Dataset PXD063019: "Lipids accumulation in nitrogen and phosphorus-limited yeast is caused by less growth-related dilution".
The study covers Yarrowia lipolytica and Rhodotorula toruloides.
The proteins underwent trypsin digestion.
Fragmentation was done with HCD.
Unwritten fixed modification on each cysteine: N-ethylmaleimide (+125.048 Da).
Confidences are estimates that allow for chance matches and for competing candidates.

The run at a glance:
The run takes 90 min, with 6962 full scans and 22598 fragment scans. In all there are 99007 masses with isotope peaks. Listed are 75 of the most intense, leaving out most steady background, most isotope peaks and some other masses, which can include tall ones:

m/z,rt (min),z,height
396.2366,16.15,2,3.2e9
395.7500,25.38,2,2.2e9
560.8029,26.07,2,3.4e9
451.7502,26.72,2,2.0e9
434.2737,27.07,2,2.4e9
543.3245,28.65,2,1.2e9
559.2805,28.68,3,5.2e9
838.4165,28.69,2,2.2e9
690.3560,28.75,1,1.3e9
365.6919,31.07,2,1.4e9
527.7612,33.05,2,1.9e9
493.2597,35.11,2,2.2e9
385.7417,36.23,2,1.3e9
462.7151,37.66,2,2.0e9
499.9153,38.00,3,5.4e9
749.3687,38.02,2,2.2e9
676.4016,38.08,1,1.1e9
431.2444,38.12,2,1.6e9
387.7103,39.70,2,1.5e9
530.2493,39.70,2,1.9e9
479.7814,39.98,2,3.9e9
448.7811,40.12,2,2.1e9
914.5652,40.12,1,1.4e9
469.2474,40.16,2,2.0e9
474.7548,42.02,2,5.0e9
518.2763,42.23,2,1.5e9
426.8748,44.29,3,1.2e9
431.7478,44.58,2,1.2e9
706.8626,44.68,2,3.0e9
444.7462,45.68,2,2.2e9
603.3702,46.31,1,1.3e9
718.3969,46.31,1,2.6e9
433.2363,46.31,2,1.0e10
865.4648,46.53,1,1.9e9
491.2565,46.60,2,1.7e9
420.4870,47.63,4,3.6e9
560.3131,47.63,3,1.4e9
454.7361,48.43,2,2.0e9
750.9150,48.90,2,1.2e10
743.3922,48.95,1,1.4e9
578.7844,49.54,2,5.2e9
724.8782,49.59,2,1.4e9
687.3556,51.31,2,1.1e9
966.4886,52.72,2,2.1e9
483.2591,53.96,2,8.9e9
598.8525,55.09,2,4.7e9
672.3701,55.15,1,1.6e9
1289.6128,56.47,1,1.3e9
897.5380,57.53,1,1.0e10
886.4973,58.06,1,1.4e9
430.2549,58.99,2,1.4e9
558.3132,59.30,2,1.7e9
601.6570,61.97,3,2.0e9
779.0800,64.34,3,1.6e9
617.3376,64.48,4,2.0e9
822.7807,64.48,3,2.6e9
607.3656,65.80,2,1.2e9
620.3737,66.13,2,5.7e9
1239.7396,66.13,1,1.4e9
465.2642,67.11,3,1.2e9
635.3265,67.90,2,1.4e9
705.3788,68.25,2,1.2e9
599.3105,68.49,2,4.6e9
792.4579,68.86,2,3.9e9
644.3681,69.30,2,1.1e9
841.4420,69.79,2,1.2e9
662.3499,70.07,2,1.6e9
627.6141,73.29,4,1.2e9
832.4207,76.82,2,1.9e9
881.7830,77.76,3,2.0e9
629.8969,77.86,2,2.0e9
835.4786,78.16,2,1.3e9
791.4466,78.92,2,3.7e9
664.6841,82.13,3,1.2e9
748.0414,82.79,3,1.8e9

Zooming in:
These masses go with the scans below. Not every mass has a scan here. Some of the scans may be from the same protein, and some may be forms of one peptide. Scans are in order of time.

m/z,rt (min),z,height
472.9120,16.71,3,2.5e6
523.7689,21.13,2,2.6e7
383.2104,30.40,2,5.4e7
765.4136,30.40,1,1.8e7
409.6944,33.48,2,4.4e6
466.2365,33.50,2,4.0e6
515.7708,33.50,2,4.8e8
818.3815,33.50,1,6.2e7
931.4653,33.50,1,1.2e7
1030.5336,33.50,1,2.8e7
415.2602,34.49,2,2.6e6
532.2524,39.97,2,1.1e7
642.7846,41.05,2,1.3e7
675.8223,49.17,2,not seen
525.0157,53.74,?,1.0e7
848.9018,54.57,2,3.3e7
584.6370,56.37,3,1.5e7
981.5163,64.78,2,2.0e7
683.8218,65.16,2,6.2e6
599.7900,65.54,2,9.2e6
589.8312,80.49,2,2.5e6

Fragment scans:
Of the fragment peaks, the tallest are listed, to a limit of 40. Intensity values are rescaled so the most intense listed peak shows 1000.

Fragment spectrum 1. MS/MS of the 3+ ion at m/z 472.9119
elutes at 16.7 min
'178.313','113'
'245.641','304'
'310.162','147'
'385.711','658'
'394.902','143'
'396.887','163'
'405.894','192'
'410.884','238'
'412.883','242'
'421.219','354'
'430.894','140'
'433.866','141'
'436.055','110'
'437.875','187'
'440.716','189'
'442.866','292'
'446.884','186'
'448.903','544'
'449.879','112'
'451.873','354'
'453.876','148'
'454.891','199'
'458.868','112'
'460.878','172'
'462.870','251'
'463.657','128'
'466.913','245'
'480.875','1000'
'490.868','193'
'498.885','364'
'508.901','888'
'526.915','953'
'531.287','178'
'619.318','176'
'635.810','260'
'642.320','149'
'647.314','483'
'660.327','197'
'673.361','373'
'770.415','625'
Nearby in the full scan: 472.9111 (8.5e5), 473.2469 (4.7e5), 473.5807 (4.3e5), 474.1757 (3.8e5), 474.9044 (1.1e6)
Matches:
1. YRTPEPGSRPEK [fairly confident, 85%]
2. anything else [doubtful, 15%]
From: Uncharacterized protein (FGENESH: predicted gene_3.584, A0A0K3CCI6)
Assignments:
'178.313','113' unassigned
'245.641','304' unassigned
'310.162','147' unassigned
'385.711','658' y7 2+
'394.902','143' unassigned
'396.887','163' unassigned
'405.894','192' unassigned
'410.884','238' unassigned
'412.883','242' unassigned
'421.219','354' b3
'430.894','140' unassigned
'433.866','141' unassigned
'436.055','110' unassigned
'437.875','187' unassigned
'440.716','189' unassigned
'442.866','292' unassigned
'446.884','186' unassigned
'448.903','544' unassigned
'449.879','112' unassigned
'451.873','354' unassigned
'453.876','148' unassigned
'454.891','199' unassigned
'458.868','112' unassigned
'460.878','172' unassigned
'462.870','251' unassigned
'463.657','128' unassigned
'466.913','245' precursor-H2O 3+
'480.875','1000' unassigned
'490.868','193' unassigned
'498.885','364' unassigned
'508.901','888' unassigned
'526.915','953' unassigned
'531.287','178' unassigned
'619.318','176' a5
'635.810','260' b11 2+
'642.320','149' unassigned
'647.314','483' b5
'660.327','197' unassigned
'673.361','373' y6
'770.415','625' y7

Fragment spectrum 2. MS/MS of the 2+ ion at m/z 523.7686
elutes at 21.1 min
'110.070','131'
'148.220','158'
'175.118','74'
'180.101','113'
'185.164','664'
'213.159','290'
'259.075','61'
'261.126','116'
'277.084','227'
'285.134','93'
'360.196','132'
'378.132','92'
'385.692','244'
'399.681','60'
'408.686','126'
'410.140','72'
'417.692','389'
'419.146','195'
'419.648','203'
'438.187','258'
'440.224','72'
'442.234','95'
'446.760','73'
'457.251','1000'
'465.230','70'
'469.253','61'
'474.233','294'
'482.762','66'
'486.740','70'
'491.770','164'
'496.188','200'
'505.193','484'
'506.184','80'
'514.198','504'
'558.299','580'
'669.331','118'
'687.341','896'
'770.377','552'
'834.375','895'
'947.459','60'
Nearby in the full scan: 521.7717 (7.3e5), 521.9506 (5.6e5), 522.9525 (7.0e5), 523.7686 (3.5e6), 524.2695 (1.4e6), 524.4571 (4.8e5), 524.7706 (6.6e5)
Matches:
1. VLM[+15.9949]ETPANR [confident, 99%]
From: Cytosol aminopeptidase family, catalytic domain-domain containing protein (AAT19DRAFT_12096, A0A2T0AFA6)
Assignments:
'110.070','131' unassigned
'148.220','158' unassigned
'175.118','74' y1
'180.101','113' unassigned
'185.164','664' a2
'213.159','290' b2
'259.075','61' int(M[+15.9949]E-H2O)
'261.126','116' int(LM[+15.9949])
'277.084','227' int(M[+15.9949]E)
'285.134','93' unassigned
'360.196','132' b3
'378.132','92' int(M[+15.9949]ET)
'385.692','244' y7-CH4SO 2+
'399.681','60' unassigned
'408.686','126' y7-H2O 2+
'410.140','72' unassigned
'417.692','389' y7 2+
'419.146','195' unassigned
'419.648','203' unassigned
'438.187','258' unassigned
'440.224','72' y4-NH3
'442.234','95' y8-CH4SO 2+
'446.760','73' unassigned
'457.251','1000' y4
'465.230','70' y8-H2O 2+
'469.253','61' unassigned
'474.233','294' y8 2+
'482.762','66' unassigned
'486.740','70' unassigned
'491.770','164' precursor-CH4SO 2+
'496.188','200' unassigned
'505.193','484' unassigned
'506.184','80' unassigned
'514.198','504' unassigned
'558.299','580' y5
'669.331','118' b6-H2O
'687.341','896' b6
'770.377','552' y7-CH4SO
'834.375','895' y7
'947.459','60' y8

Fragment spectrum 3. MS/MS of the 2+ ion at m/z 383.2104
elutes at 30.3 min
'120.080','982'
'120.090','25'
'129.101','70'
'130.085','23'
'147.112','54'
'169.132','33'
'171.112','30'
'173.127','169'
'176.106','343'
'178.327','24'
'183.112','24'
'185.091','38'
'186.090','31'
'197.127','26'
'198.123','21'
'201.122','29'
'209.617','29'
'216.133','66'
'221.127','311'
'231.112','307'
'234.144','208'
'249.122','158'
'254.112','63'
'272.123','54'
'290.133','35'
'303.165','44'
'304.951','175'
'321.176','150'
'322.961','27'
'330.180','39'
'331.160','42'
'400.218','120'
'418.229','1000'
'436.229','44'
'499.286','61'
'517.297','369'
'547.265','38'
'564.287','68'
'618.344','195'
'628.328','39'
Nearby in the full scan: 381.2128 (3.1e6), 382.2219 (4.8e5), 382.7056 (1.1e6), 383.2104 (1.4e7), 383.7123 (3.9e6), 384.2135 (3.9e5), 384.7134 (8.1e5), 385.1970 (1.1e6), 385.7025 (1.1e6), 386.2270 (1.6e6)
Matches:
1. FTVPSSK [confident, 98%]
From: Uncharacterized protein (FGENESH: predicted gene_3.584, A0A0K3CCI6)
Assignments:
'120.080','982' immonium F
'120.090','25' unassigned
'129.101','70' y1-H2O
'130.085','23' y1-NH3
'147.112','54' y1
'169.132','33' int(VP-CO)
'171.112','30' unassigned
'173.127','169' int(TV-CO)
'176.106','343' unassigned
'178.327','24' unassigned
'183.112','24' int(TV-H2O)
'185.091','38' int(PS)
'186.090','31' unassigned
'197.127','26' int(VP)
'198.123','21' unassigned
'201.122','29' int(TV)
'209.617','29' y4 2+
'216.133','66' y2-H2O
'221.127','311' a2
'231.112','307' b2-H2O
'234.144','208' y2
'249.122','158' b2
'254.112','63' int(PSS-H2O)
'272.123','54' int(PSS)
'290.133','35' unassigned
'303.165','44' y3-H2O
'304.951','175' unassigned
'321.176','150' y3
'322.961','27' unassigned
'330.180','39' b3-H2O
'331.160','42' unassigned
'400.218','120' y4-H2O
'418.229','1000' y4
'436.229','44' unassigned
'499.286','61' y5-H2O
'517.297','369' y5
'547.265','38' unassigned
'564.287','68' unassigned
'618.344','195' y6
'628.328','39' unassigned

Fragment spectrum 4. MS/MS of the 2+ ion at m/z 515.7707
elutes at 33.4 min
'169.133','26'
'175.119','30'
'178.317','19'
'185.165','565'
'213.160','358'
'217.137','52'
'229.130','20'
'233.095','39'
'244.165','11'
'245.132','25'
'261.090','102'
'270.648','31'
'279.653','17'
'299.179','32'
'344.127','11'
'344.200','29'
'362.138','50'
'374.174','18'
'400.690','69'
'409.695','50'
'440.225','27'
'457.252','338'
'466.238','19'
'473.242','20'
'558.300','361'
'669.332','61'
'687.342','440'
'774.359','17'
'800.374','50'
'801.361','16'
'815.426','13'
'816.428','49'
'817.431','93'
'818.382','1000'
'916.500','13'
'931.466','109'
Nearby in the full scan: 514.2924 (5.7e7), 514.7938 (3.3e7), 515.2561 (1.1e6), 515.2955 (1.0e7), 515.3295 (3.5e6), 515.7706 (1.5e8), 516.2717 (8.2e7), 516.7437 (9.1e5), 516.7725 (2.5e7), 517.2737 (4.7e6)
Relative to scan 2, this peptide measures about 16.00 Da lighter. Shared peaks include scan 2's b2, y1, y4 and y5. Shifted by that mass, divided by the ion's charge: scan 2's b3 to 344.20, y7 to 818.38, y7 2+ to 409.70, y8 to 931.47, y8 2+ to 466.24.
Matches:
1. VLMETPANR [confident, 99%]
From: Cytosol aminopeptidase family, catalytic domain-domain containing protein (AAT19DRAFT_12096, A0A2T0AFA6)
Assignments:
'169.133','26' unassigned
'175.119','30' y1
'178.317','19' unassigned
'185.165','565' a2
'213.160','358' b2
'217.137','52' int(LM-CO)
'229.130','20' y4 2+
'233.095','39' int(ME-CO)
'244.165','11' unassigned
'245.132','25' int(LM)
'261.090','102' int(ME)
'270.648','31' y5-H2O 2+
'279.653','17' y5 2+
'299.179','32' unassigned
'344.127','11' int(MET-H2O)
'344.200','29' b3
'362.138','50' int(MET)
'374.174','18' int(LME)
'400.690','69' y7-H2O 2+
'409.695','50' y7 2+
'440.225','27' y4-NH3
'457.252','338' y4
'466.238','19' y8 2+
'473.242','20' b4
'558.300','361' y5
'669.332','61' y6-H2O
'687.342','440' y6
'774.359','17' unassigned
'800.374','50' y7-H2O
'801.361','16' y7-NH3
'815.426','13' unassigned
'816.428','49' unassigned
'817.431','93' unassigned
'818.382','1000' y7
'916.500','13' unassigned
'931.466','109' y8

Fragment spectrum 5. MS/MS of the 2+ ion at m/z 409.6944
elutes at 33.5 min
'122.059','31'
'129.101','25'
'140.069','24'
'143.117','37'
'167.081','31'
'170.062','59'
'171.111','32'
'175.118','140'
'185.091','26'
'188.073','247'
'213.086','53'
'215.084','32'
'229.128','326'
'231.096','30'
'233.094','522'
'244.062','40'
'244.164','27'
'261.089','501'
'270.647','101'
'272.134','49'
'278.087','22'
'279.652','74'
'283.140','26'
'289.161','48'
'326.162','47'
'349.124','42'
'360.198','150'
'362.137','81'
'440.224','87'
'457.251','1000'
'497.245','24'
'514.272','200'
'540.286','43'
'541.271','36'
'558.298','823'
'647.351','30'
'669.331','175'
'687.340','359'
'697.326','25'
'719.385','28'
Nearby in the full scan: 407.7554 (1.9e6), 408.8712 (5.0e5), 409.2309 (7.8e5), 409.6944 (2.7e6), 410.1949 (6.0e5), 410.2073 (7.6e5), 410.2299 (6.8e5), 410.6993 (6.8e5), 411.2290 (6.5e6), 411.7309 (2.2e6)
Relative to scan 4, this peptide measures about 212.15 Da lighter. The two peak together, so the shorter may have broken off the longer in the ion source. The peaks in common include that scan's y1, y4, y4 2+, y5, y5 2+ and y6. Moved by the same mass: scan 4's b4 to 261.09 (b2 here).
Matches:
1. METPANR [confident, 99%]
From: Cytosol aminopeptidase family, catalytic domain-domain containing protein (AAT19DRAFT_12096, A0A2T0AFA6)
Assignments:
'122.059','31' unassigned
'129.101','25' unassigned
'140.069','24' unassigned
'143.117','37' unassigned
'167.081','31' unassigned
'170.062','59' unassigned
'171.111','32' unassigned
'175.118','140' y1
'185.091','26' unassigned
'188.073','247' unassigned
'213.086','53' int(ET-H2O)
'215.084','32' unassigned
'229.128','326' y4 2+
'231.096','30' int(ET)
'233.094','522' a2
'244.062','40' unassigned
'244.164','27' unassigned
'261.089','501' b2
'270.647','101' y5-H2O 2+
'272.134','49' y2-NH3
'278.087','22' unassigned
'279.652','74' y5 2+
'283.140','26' int(PAN)
'289.161','48' y2
'326.162','47' unassigned
'349.124','42' unassigned
'360.198','150' y3
'362.137','81' b3
'440.224','87' y4-NH3
'457.251','1000' y4
'497.245','24' unassigned
'514.272','200' unassigned
'540.286','43' y5-H2O
'541.271','36' y5-NH3
'558.298','823' y5
'647.351','30' unassigned
'669.331','175' y6-H2O
'687.340','359' y6
'697.326','25' unassigned
'719.385','28' unassigned

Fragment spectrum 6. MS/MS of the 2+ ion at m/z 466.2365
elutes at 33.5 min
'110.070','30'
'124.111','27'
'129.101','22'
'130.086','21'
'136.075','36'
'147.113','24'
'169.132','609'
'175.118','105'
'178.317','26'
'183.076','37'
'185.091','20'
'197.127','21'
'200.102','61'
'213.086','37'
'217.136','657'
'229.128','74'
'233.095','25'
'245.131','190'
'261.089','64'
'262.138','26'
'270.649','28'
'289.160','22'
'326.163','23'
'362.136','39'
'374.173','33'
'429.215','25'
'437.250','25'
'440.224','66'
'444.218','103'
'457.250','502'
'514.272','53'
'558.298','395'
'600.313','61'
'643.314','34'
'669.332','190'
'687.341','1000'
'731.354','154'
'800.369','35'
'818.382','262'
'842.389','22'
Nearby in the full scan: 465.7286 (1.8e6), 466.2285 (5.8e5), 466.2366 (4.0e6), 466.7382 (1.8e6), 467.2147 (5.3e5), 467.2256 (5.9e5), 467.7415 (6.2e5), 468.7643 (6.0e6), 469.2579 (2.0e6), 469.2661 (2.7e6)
Relative to scan 4, this peptide measures about 99.07 Da lighter. The two peak together, so the shorter may have broken off the longer in the ion source. The peaks in common include scan 4's y1, y4, y4 2+, y5, y6 and y7. Moved by the same mass: that scan's b3 to 245.13 (b2 here), b4 to 374.17 (b3 here).
Matches:
1. LMETPANR [confident, 99%]
From: Cytosol aminopeptidase family, catalytic domain-domain containing protein (AAT19DRAFT_12096, A0A2T0AFA6)
Assignments:
'110.070','30' unassigned
'124.111','27' unassigned
'129.101','22' unassigned
'130.086','21' unassigned
'136.075','36' unassigned
'147.113','24' unassigned
'169.132','609' unassigned
'175.118','105' y1
'178.317','26' unassigned
'183.076','37' unassigned
'185.091','20' unassigned
'197.127','21' unassigned
'200.102','61' unassigned
'213.086','37' unassigned
'217.136','657' a2
'229.128','74' y4 2+
'233.095','25' int(ME-CO)
'245.131','190' b2
'261.089','64' int(ME)
'262.138','26' unassigned
'270.649','28' y5-H2O 2+
'289.160','22' y2
'326.163','23' unassigned
'362.136','39' int(MET)
'374.173','33' b3
'429.215','25' unassigned
'437.250','25' unassigned
'440.224','66' y4-NH3
'444.218','103' unassigned
'457.250','502' y4
'514.272','53' unassigned
'558.298','395' y5
'600.313','61' unassigned
'643.314','34' b6
'669.332','190' y6-H2O
'687.341','1000' y6
'731.354','154' unassigned
'800.369','35' y7-H2O
'818.382','262' y7
'842.389','22' unassigned

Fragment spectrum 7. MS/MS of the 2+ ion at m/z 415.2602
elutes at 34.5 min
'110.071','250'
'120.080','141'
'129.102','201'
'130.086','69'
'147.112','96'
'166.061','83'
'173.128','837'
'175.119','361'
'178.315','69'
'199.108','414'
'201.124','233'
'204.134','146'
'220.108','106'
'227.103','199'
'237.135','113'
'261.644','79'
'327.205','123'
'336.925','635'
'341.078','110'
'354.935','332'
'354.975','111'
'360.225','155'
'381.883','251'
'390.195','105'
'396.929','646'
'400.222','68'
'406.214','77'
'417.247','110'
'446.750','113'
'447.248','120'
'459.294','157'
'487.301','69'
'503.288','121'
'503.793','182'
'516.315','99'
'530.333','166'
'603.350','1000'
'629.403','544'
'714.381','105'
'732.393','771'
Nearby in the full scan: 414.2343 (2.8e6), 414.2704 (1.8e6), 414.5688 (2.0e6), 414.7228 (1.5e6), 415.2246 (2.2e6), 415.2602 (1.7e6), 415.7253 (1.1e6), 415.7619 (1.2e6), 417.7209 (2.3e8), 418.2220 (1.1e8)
Matches:
1. TVVAVGVGK [confident, 99%]
From: Cytosol aminopeptidase family, catalytic domain-domain containing protein (AAT19DRAFT_12096, A0A2T0AFA6)
Assignments:
'110.071','250' unassigned
'120.080','141' unassigned
'129.102','201' y1-H2O
'130.086','69' y1-NH3
'147.112','96' y1
'166.061','83' unassigned
'173.128','837' a2
'175.119','361' unassigned
'178.315','69' unassigned
'199.108','414' unassigned
'201.124','233' b2
'204.134','146' y2
'220.108','106' unassigned
'227.103','199' unassigned
'237.135','113' unassigned
'261.644','79' unassigned
'327.205','123' int(VAVG)
'336.925','635' unassigned
'341.078','110' unassigned
'354.935','332' unassigned
'354.975','111' unassigned
'360.225','155' y4
'381.883','251' unassigned
'390.195','105' unassigned
'396.929','646' unassigned
'400.222','68' unassigned
'406.214','77' unassigned
'417.247','110' unassigned
'446.750','113' unassigned
'447.248','120' unassigned
'459.294','157' y5
'487.301','69' unassigned
'503.288','121' unassigned
'503.793','182' unassigned
'516.315','99' unassigned
'530.333','166' y6
'603.350','1000' unassigned
'629.403','544' y7
'714.381','105' unassigned
'732.393','771' unassigned

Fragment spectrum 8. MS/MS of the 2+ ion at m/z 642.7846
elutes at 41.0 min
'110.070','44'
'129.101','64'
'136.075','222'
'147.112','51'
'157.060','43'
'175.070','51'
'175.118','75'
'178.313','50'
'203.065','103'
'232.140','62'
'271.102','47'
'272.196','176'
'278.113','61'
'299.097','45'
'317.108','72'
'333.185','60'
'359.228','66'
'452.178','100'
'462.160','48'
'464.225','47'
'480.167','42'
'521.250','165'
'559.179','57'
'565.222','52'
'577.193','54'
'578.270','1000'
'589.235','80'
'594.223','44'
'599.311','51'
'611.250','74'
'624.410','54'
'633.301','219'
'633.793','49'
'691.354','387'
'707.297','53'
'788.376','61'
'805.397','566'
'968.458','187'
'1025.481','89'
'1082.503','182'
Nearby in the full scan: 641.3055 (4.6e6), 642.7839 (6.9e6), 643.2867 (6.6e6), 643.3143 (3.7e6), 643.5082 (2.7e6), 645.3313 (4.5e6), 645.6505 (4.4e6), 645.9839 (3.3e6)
Matches:
1. SDGGYNLGGMTGR [confident, 99%]
From: Cytosol aminopeptidase family, catalytic domain-domain containing protein (AAT19DRAFT_12096, A0A2T0AFA6)
Assignments:
'110.070','44' unassigned
'129.101','64' unassigned
'136.075','222' immonium Y
'147.112','51' unassigned
'157.060','43' unassigned
'175.070','51' a2
'175.118','75' y1
'178.313','50' unassigned
'203.065','103' b2
'232.140','62' y2
'271.102','47' unassigned
'272.196','176' unassigned
'278.113','61' int(YN)
'299.097','45' b4-H2O
'317.108','72' b4
'333.185','60' y3
'359.228','66' unassigned
'452.178','100' a5
'462.160','48' b5-H2O
'464.225','47' y4
'480.167','42' b5
'521.250','165' y5
'559.179','57' unassigned
'565.222','52' unassigned
'577.193','54' b6-NH3
'578.270','1000' y6
'589.235','80' unassigned
'594.223','44' unassigned
'599.311','51' unassigned
'611.250','74' unassigned
'624.410','54' unassigned
'633.301','219' unassigned
'633.793','49' unassigned
'691.354','387' y7
'707.297','53' b7
'788.376','61' y8-NH3
'805.397','566' y8
'968.458','187' y9
'1025.481','89' y10
'1082.503','182' y11

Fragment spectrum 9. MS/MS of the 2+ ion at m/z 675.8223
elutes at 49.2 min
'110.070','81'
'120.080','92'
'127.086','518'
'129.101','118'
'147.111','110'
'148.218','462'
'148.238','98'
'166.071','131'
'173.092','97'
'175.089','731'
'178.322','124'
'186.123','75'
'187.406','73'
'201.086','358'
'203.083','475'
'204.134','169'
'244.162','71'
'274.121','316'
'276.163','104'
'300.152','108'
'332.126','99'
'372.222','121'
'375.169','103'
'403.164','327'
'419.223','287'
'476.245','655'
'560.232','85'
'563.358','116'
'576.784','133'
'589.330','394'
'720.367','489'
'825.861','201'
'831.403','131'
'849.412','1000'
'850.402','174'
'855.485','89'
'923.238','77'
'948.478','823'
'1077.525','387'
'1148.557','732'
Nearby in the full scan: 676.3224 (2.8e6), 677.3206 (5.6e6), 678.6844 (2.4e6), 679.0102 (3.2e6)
Matches:
1. AMAEVEMLGSQGK [confident, 99%]
From: RHTO0S07e08042g1_1 (RHTO0S_07e08042g, A0A061B616)
Assignments:
'110.070','81' unassigned
'120.080','92' unassigned
'127.086','518' unassigned
'129.101','118' y1-H2O
'147.111','110' y1
'148.218','462' unassigned
'148.238','98' unassigned
'166.071','131' unassigned
'173.092','97' int(AE-CO)
'175.089','731' a2
'178.322','124' unassigned
'186.123','75' y2-H2O
'187.406','73' unassigned
'201.086','358' int(AE)
'203.083','475' b2
'204.134','169' y2
'244.162','71' unassigned
'274.121','316' b3
'276.163','104' unassigned
'300.152','108' int(AEV)
'332.126','99' int(MAE)
'372.222','121' unassigned
'375.169','103' a4
'403.164','327' b4
'419.223','287' y4
'476.245','655' y5
'560.232','85' unassigned
'563.358','116' unassigned
'576.784','133' unassigned
'589.330','394' y6
'720.367','489' y7
'825.861','201' unassigned
'831.403','131' y8-H2O
'849.412','1000' y8
'850.402','174' unassigned
'855.485','89' unassigned
'923.238','77' unassigned
'948.478','823' y9
'1077.525','387' y10
'1148.557','732' y11

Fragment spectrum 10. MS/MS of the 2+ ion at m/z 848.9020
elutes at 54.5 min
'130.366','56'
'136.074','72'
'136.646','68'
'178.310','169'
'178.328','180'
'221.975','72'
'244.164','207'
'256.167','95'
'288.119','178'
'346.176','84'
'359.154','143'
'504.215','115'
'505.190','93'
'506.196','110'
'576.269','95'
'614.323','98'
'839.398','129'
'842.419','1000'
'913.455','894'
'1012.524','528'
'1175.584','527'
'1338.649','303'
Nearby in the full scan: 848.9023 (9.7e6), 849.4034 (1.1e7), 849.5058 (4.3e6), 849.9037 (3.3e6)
Matches:
1. TEGAYYVAPMPENVR [confident, 99%]
From: Uncharacterized protein (FGENESH: predicted gene_5.421, A0A0K3CEN9)
Assignments:
'130.366','56' unassigned
'136.074','72' immonium Y
'136.646','68' unassigned
'178.310','169' unassigned
'178.328','180' unassigned
'221.975','72' unassigned
'244.164','207' unassigned
'256.167','95' unassigned
'288.119','178' b3
'346.176','84' unassigned
'359.154','143' b4
'504.215','115' unassigned
'505.190','93' unassigned
'506.196','110' unassigned
'576.269','95' unassigned
'614.323','98' y5
'839.398','129' unassigned
'842.419','1000' y7
'913.455','894' y8
'1012.524','528' y9
'1175.584','527' y10
'1338.649','303' y11

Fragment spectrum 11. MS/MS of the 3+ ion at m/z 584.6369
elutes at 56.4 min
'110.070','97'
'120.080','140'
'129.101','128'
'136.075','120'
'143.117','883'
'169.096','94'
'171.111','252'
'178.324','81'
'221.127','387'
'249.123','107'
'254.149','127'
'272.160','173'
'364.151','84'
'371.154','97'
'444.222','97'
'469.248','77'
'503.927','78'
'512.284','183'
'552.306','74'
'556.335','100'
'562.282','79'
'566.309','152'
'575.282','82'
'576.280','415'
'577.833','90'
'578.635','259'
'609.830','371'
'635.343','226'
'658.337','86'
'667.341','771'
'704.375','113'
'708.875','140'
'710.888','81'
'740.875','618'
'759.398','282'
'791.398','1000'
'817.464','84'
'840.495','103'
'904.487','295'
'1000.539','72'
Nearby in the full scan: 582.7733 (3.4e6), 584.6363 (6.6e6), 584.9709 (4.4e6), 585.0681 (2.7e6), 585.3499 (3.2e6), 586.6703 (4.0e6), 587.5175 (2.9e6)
Matches:
1. GITFDSGGISLKPGAGM[+15.9949]K [confident, 99%]
From: Cytosol aminopeptidase family, catalytic domain-domain containing protein (AAT19DRAFT_12096, A0A2T0AFA6)
Assignments:
'110.070','97' unassigned
'120.080','140' immonium F
'129.101','128' y1-H2O
'136.075','120' unassigned
'143.117','883' a2
'169.096','94' unassigned
'171.111','252' b2
'178.324','81' unassigned
'221.127','387' int(TF-CO)
'249.123','107' int(TF)
'254.149','127' b3-H2O
'272.160','173' b3
'364.151','84' int(TFD)
'371.154','97' unassigned
'444.222','97' unassigned
'469.248','77' unassigned
'503.927','78' unassigned
'512.284','183' y6-CH4SO
'552.306','74' unassigned
'556.335','100' unassigned
'562.282','79' unassigned
'566.309','152' y12 2+
'575.282','82' unassigned
'576.280','415' y6
'577.833','90' y13-CH4SO 2+
'578.635','259' precursor-H2O 3+
'609.830','371' y13 2+
'635.343','226' y14-CH4SO 2+
'658.337','86' y14-H2O 2+
'667.341','771' y14 2+
'704.375','113' y7
'708.875','140' y15-CH4SO 2+
'710.888','81' unassigned
'740.875','618' y15 2+
'759.398','282' y16-CH4SO 2+
'791.398','1000' y16 2+
'817.464','84' y8
'840.495','103' y9-CH4SO
'904.487','295' y9
'1000.539','72' y10-NH3

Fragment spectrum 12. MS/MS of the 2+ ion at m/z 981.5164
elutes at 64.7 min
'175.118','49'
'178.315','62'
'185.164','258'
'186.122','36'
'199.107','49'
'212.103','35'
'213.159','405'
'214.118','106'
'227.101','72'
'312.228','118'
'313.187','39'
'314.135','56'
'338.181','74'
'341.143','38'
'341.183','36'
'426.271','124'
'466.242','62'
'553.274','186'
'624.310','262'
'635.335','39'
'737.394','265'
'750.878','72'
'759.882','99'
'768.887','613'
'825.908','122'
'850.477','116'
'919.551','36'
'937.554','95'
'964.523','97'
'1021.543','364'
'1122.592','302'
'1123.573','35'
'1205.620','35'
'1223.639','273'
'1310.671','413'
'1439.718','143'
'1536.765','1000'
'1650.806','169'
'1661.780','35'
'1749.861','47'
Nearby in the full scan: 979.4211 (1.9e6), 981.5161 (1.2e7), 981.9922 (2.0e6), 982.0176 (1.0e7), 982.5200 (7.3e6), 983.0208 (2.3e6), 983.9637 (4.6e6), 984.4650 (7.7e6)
Matches:
1. LVVNPESTTGNILASQYR [confident, 99%]
From: Uncharacterized protein (FGENESH: predicted gene_3.584, A0A0K3CCI6)
Assignments:
'175.118','49' y1
'178.315','62' unassigned
'185.164','258' a2
'186.122','36' int(VN-CO)
'199.107','49' int(PE-CO)
'212.103','35' int(NP)
'213.159','405' b2
'214.118','106' int(VN)
'227.101','72' int(PE)
'312.228','118' b3
'313.187','39' int(VVN)
'314.135','56' int(PES)
'338.181','74' y2
'341.143','38' int(NPE)
'341.183','36' unassigned
'426.271','124' b4
'466.242','62' y3
'553.274','186' y4
'624.310','262' y5
'635.335','39' b6-NH3
'737.394','265' y6
'750.878','72' unassigned
'759.882','99' y14-H2O 2+
'768.887','613' y14 2+
'825.908','122' y15 2+
'850.477','116' y7
'919.551','36' unassigned
'937.554','95' unassigned
'964.523','97' y8
'1021.543','364' y9
'1122.592','302' y10
'1123.573','35' unassigned
'1205.620','35' y11-H2O
'1223.639','273' y11
'1310.671','413' y12
'1439.718','143' y13
'1536.765','1000' y14
'1650.806','169' y15
'1661.780','35' unassigned
'1749.861','47' y16

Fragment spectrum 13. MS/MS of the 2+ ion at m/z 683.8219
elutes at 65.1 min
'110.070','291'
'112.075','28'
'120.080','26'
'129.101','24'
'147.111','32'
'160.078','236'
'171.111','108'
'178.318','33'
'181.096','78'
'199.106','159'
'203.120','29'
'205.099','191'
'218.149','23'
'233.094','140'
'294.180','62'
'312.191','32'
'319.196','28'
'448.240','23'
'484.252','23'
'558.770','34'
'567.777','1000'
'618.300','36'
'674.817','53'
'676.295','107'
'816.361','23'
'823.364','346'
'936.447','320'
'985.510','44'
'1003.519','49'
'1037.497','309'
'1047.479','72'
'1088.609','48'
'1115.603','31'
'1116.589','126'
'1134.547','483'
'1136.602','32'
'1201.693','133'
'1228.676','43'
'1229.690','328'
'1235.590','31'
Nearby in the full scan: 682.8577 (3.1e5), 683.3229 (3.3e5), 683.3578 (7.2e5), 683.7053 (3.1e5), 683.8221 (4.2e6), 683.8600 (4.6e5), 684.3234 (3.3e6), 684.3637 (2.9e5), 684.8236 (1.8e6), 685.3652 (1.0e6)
Matches:
1. MTPTIFCETAK [confident, 99%]
From: Cytosol aminopeptidase family, catalytic domain-domain containing protein (AAT19DRAFT_12096, A0A2T0AFA6)
Assignments:
'110.070','291' unassigned
'112.075','28' unassigned
'120.080','26' immonium F
'129.101','24' y1-H2O
'147.111','32' y1
'160.078','236' unassigned
'171.111','108' int(TP-CO)
'178.318','33' unassigned
'181.096','78' int(TP-H2O)
'199.106','159' int(TP)
'203.120','29' unassigned
'205.099','191' a2
'218.149','23' y2
'233.094','140' b2
'294.180','62' int(PTI-H2O)
'312.191','32' int(PTI)
'319.196','28' y3
'448.240','23' y4
'484.252','23' unassigned
'558.770','34' y9-H2O 2+
'567.777','1000' y9 2+
'618.300','36' y10 2+
'674.817','53' precursor-H2O 2+
'676.295','107' y5
'816.361','23' int(PTIFCE)
'823.364','346' y6
'936.447','320' y7
'985.510','44' unassigned
'1003.519','49' unassigned
'1037.497','309' y8
'1047.479','72' unassigned
'1088.609','48' unassigned
'1115.603','31' unassigned
'1116.589','126' unassigned
'1134.547','483' y9
'1136.602','32' unassigned
'1201.693','133' unassigned
'1228.676','43' unassigned
'1229.690','328' unassigned
'1235.590','31' y10

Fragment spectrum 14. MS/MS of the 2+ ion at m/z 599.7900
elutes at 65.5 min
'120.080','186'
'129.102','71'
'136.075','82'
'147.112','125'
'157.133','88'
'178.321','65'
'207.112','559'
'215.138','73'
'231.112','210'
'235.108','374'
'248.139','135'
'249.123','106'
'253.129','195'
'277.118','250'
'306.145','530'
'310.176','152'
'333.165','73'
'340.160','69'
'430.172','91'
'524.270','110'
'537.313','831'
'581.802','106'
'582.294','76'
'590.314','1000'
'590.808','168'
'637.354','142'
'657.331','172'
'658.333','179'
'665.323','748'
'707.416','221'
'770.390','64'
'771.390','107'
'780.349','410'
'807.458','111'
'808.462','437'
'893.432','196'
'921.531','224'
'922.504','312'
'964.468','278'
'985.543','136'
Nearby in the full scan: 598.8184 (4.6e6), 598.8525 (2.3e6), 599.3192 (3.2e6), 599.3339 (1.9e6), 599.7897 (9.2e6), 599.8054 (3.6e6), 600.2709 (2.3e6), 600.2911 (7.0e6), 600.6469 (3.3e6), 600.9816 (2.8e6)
Matches:
1. SFAIDPLDSPH [confident, 99%]
From: Cytosol aminopeptidase family, catalytic domain-domain containing protein (AAT19DRAFT_12096, A0A2T0AFA6)
Assignments:
'120.080','186' immonium F
'129.102','71' unassigned
'136.075','82' unassigned
'147.112','125' unassigned
'157.133','88' unassigned
'178.321','65' unassigned
'207.112','559' a2
'215.138','73' unassigned
'231.112','210' unassigned
'235.108','374' b2
'248.139','135' unassigned
'249.123','106' unassigned
'253.129','195' y2
'277.118','250' unassigned
'306.145','530' b3
'310.176','152' unassigned
'333.165','73' y6 2+
'340.160','69' y3
'430.172','91' unassigned
'524.270','110' unassigned
'537.313','831' unassigned
'581.802','106' unassigned
'582.294','76' unassigned
'590.314','1000' unassigned
'590.808','168' unassigned
'637.354','142' unassigned
'657.331','172' unassigned
'658.333','179' unassigned
'665.323','748' y6
'707.416','221' unassigned
'770.390','64' unassigned
'771.390','107' unassigned
'780.349','410' y7
'807.458','111' unassigned
'808.462','437' unassigned
'893.432','196' y8
'921.531','224' unassigned
'922.504','312' unassigned
'964.468','278' y9
'985.543','136' unassigned

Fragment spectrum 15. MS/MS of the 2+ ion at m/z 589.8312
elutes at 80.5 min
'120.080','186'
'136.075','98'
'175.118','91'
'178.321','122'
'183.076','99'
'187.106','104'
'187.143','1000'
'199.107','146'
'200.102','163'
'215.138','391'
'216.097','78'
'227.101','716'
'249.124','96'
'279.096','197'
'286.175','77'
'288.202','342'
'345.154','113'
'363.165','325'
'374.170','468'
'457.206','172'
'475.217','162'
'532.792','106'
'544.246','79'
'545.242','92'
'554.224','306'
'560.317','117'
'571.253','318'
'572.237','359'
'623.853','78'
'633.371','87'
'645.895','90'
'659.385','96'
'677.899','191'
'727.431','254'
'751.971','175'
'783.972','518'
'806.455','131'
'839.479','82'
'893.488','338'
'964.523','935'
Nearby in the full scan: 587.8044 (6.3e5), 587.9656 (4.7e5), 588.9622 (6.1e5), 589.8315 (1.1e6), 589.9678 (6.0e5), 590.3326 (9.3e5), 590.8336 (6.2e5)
Matches:
1. TLASFVWNLK [confident, 99%]
From: Cytosol aminopeptidase family, catalytic domain-domain containing protein (AAT19DRAFT_12096, A0A2T0AFA6)
Assignments:
'120.080','186' immonium F
'136.075','98' unassigned
'175.118','91' unassigned
'178.321','122' unassigned
'183.076','99' unassigned
'187.106','104' unassigned
'187.143','1000' a2
'199.107','146' unassigned
'200.102','163' unassigned
'215.138','391' b2
'216.097','78' unassigned
'227.101','716' unassigned
'249.124','96' unassigned
'279.096','197' unassigned
'286.175','77' b3
'288.202','342' unassigned
'345.154','113' unassigned
'363.165','325' unassigned
'374.170','468' unassigned
'457.206','172' unassigned
'475.217','162' unassigned
'532.792','106' unassigned
'544.246','79' unassigned
'545.242','92' unassigned
'554.224','306' unassigned
'560.317','117' y4
'571.253','318' unassigned
'572.237','359' unassigned
'623.853','78' unassigned
'633.371','87' unassigned
'645.895','90' unassigned
'659.385','96' y5
'677.899','191' unassigned
'727.431','254' unassigned
'751.971','175' unassigned
'783.972','518' unassigned
'806.455','131' y6
'839.479','82' unassigned
'893.488','338' y7
'964.523','935' y8

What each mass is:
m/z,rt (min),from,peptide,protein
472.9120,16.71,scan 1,YRTPEPGSRPEK,Uncharacterized protein (A0A0K3CCI6)
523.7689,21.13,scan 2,VLM[+15.9949]ETPANR,"Cytosol aminopeptidase family, catalytic domain-domain containing protein (A0A2T0AFA6)"
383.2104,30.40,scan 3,FTVPSSK,Uncharacterized protein (A0A0K3CCI6)
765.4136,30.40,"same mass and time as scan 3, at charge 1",FTVPSSK,Uncharacterized protein (A0A0K3CCI6)
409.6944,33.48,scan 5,METPANR,"Cytosol aminopeptidase family, catalytic domain-domain containing protein (A0A2T0AFA6)"
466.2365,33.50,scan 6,LMETPANR,"Cytosol aminopeptidase family, catalytic domain-domain containing protein (A0A2T0AFA6)"
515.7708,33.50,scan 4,VLMETPANR,"Cytosol aminopeptidase family, catalytic domain-domain containing protein (A0A2T0AFA6)"
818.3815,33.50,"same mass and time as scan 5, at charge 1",METPANR,"Cytosol aminopeptidase family, catalytic domain-domain containing protein (A0A2T0AFA6)"
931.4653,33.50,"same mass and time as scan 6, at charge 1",LMETPANR,"Cytosol aminopeptidase family, catalytic domain-domain containing protein (A0A2T0AFA6)"
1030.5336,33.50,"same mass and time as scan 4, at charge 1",VLMETPANR,"Cytosol aminopeptidase family, catalytic domain-domain containing protein (A0A2T0AFA6)"
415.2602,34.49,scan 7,TVVAVGVGK,"Cytosol aminopeptidase family, catalytic domain-domain containing protein (A0A2T0AFA6)"
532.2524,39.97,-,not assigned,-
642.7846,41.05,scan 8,SDGGYNLGGMTGR,"Cytosol aminopeptidase family, catalytic domain-domain containing protein (A0A2T0AFA6)"
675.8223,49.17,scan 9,AMAEVEMLGSQGK,RHTO0S07e08042g1_1 (A0A061B616)
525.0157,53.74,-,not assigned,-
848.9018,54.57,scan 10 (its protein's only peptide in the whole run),TEGAYYVAPMPENVR,Uncharacterized protein (A0A0K3CEN9) (rests on one peptide)
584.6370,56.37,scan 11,GITFDSGGISLKPGAGM[+15.9949]K,"Cytosol aminopeptidase family, catalytic domain-domain containing protein (A0A2T0AFA6)"
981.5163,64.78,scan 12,LVVNPESTTGNILASQYR,Uncharacterized protein (A0A0K3CCI6)
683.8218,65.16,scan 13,MTPTIFCETAK,"Cytosol aminopeptidase family, catalytic domain-domain containing protein (A0A2T0AFA6)"
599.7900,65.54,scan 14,SFAIDPLDSPH,"Cytosol aminopeptidase family, catalytic domain-domain containing protein (A0A2T0AFA6)"
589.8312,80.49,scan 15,TLASFVWNLK,"Cytosol aminopeptidase family, catalytic domain-domain containing protein (A0A2T0AFA6)"

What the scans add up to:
- Scans 1, 3 and 12: 3 peptides of Uncharacterized protein (FGENESH: predicted gene_3.584, A0A0K3CCI6). These scans cover residues 38-72 of its 193 residues.
- Scans 2, 4, 5, 6, 7, 8, 11, 13, 14 and 15: 9 peptides of Cytosol aminopeptidase family, catalytic domain-domain containing protein (AAT19DRAFT_12096, A0A2T0AFA6). These scans cover residues 73-81, 117-127, 134-143, 197-216, 278-295 and 499-511 of its 526 residues.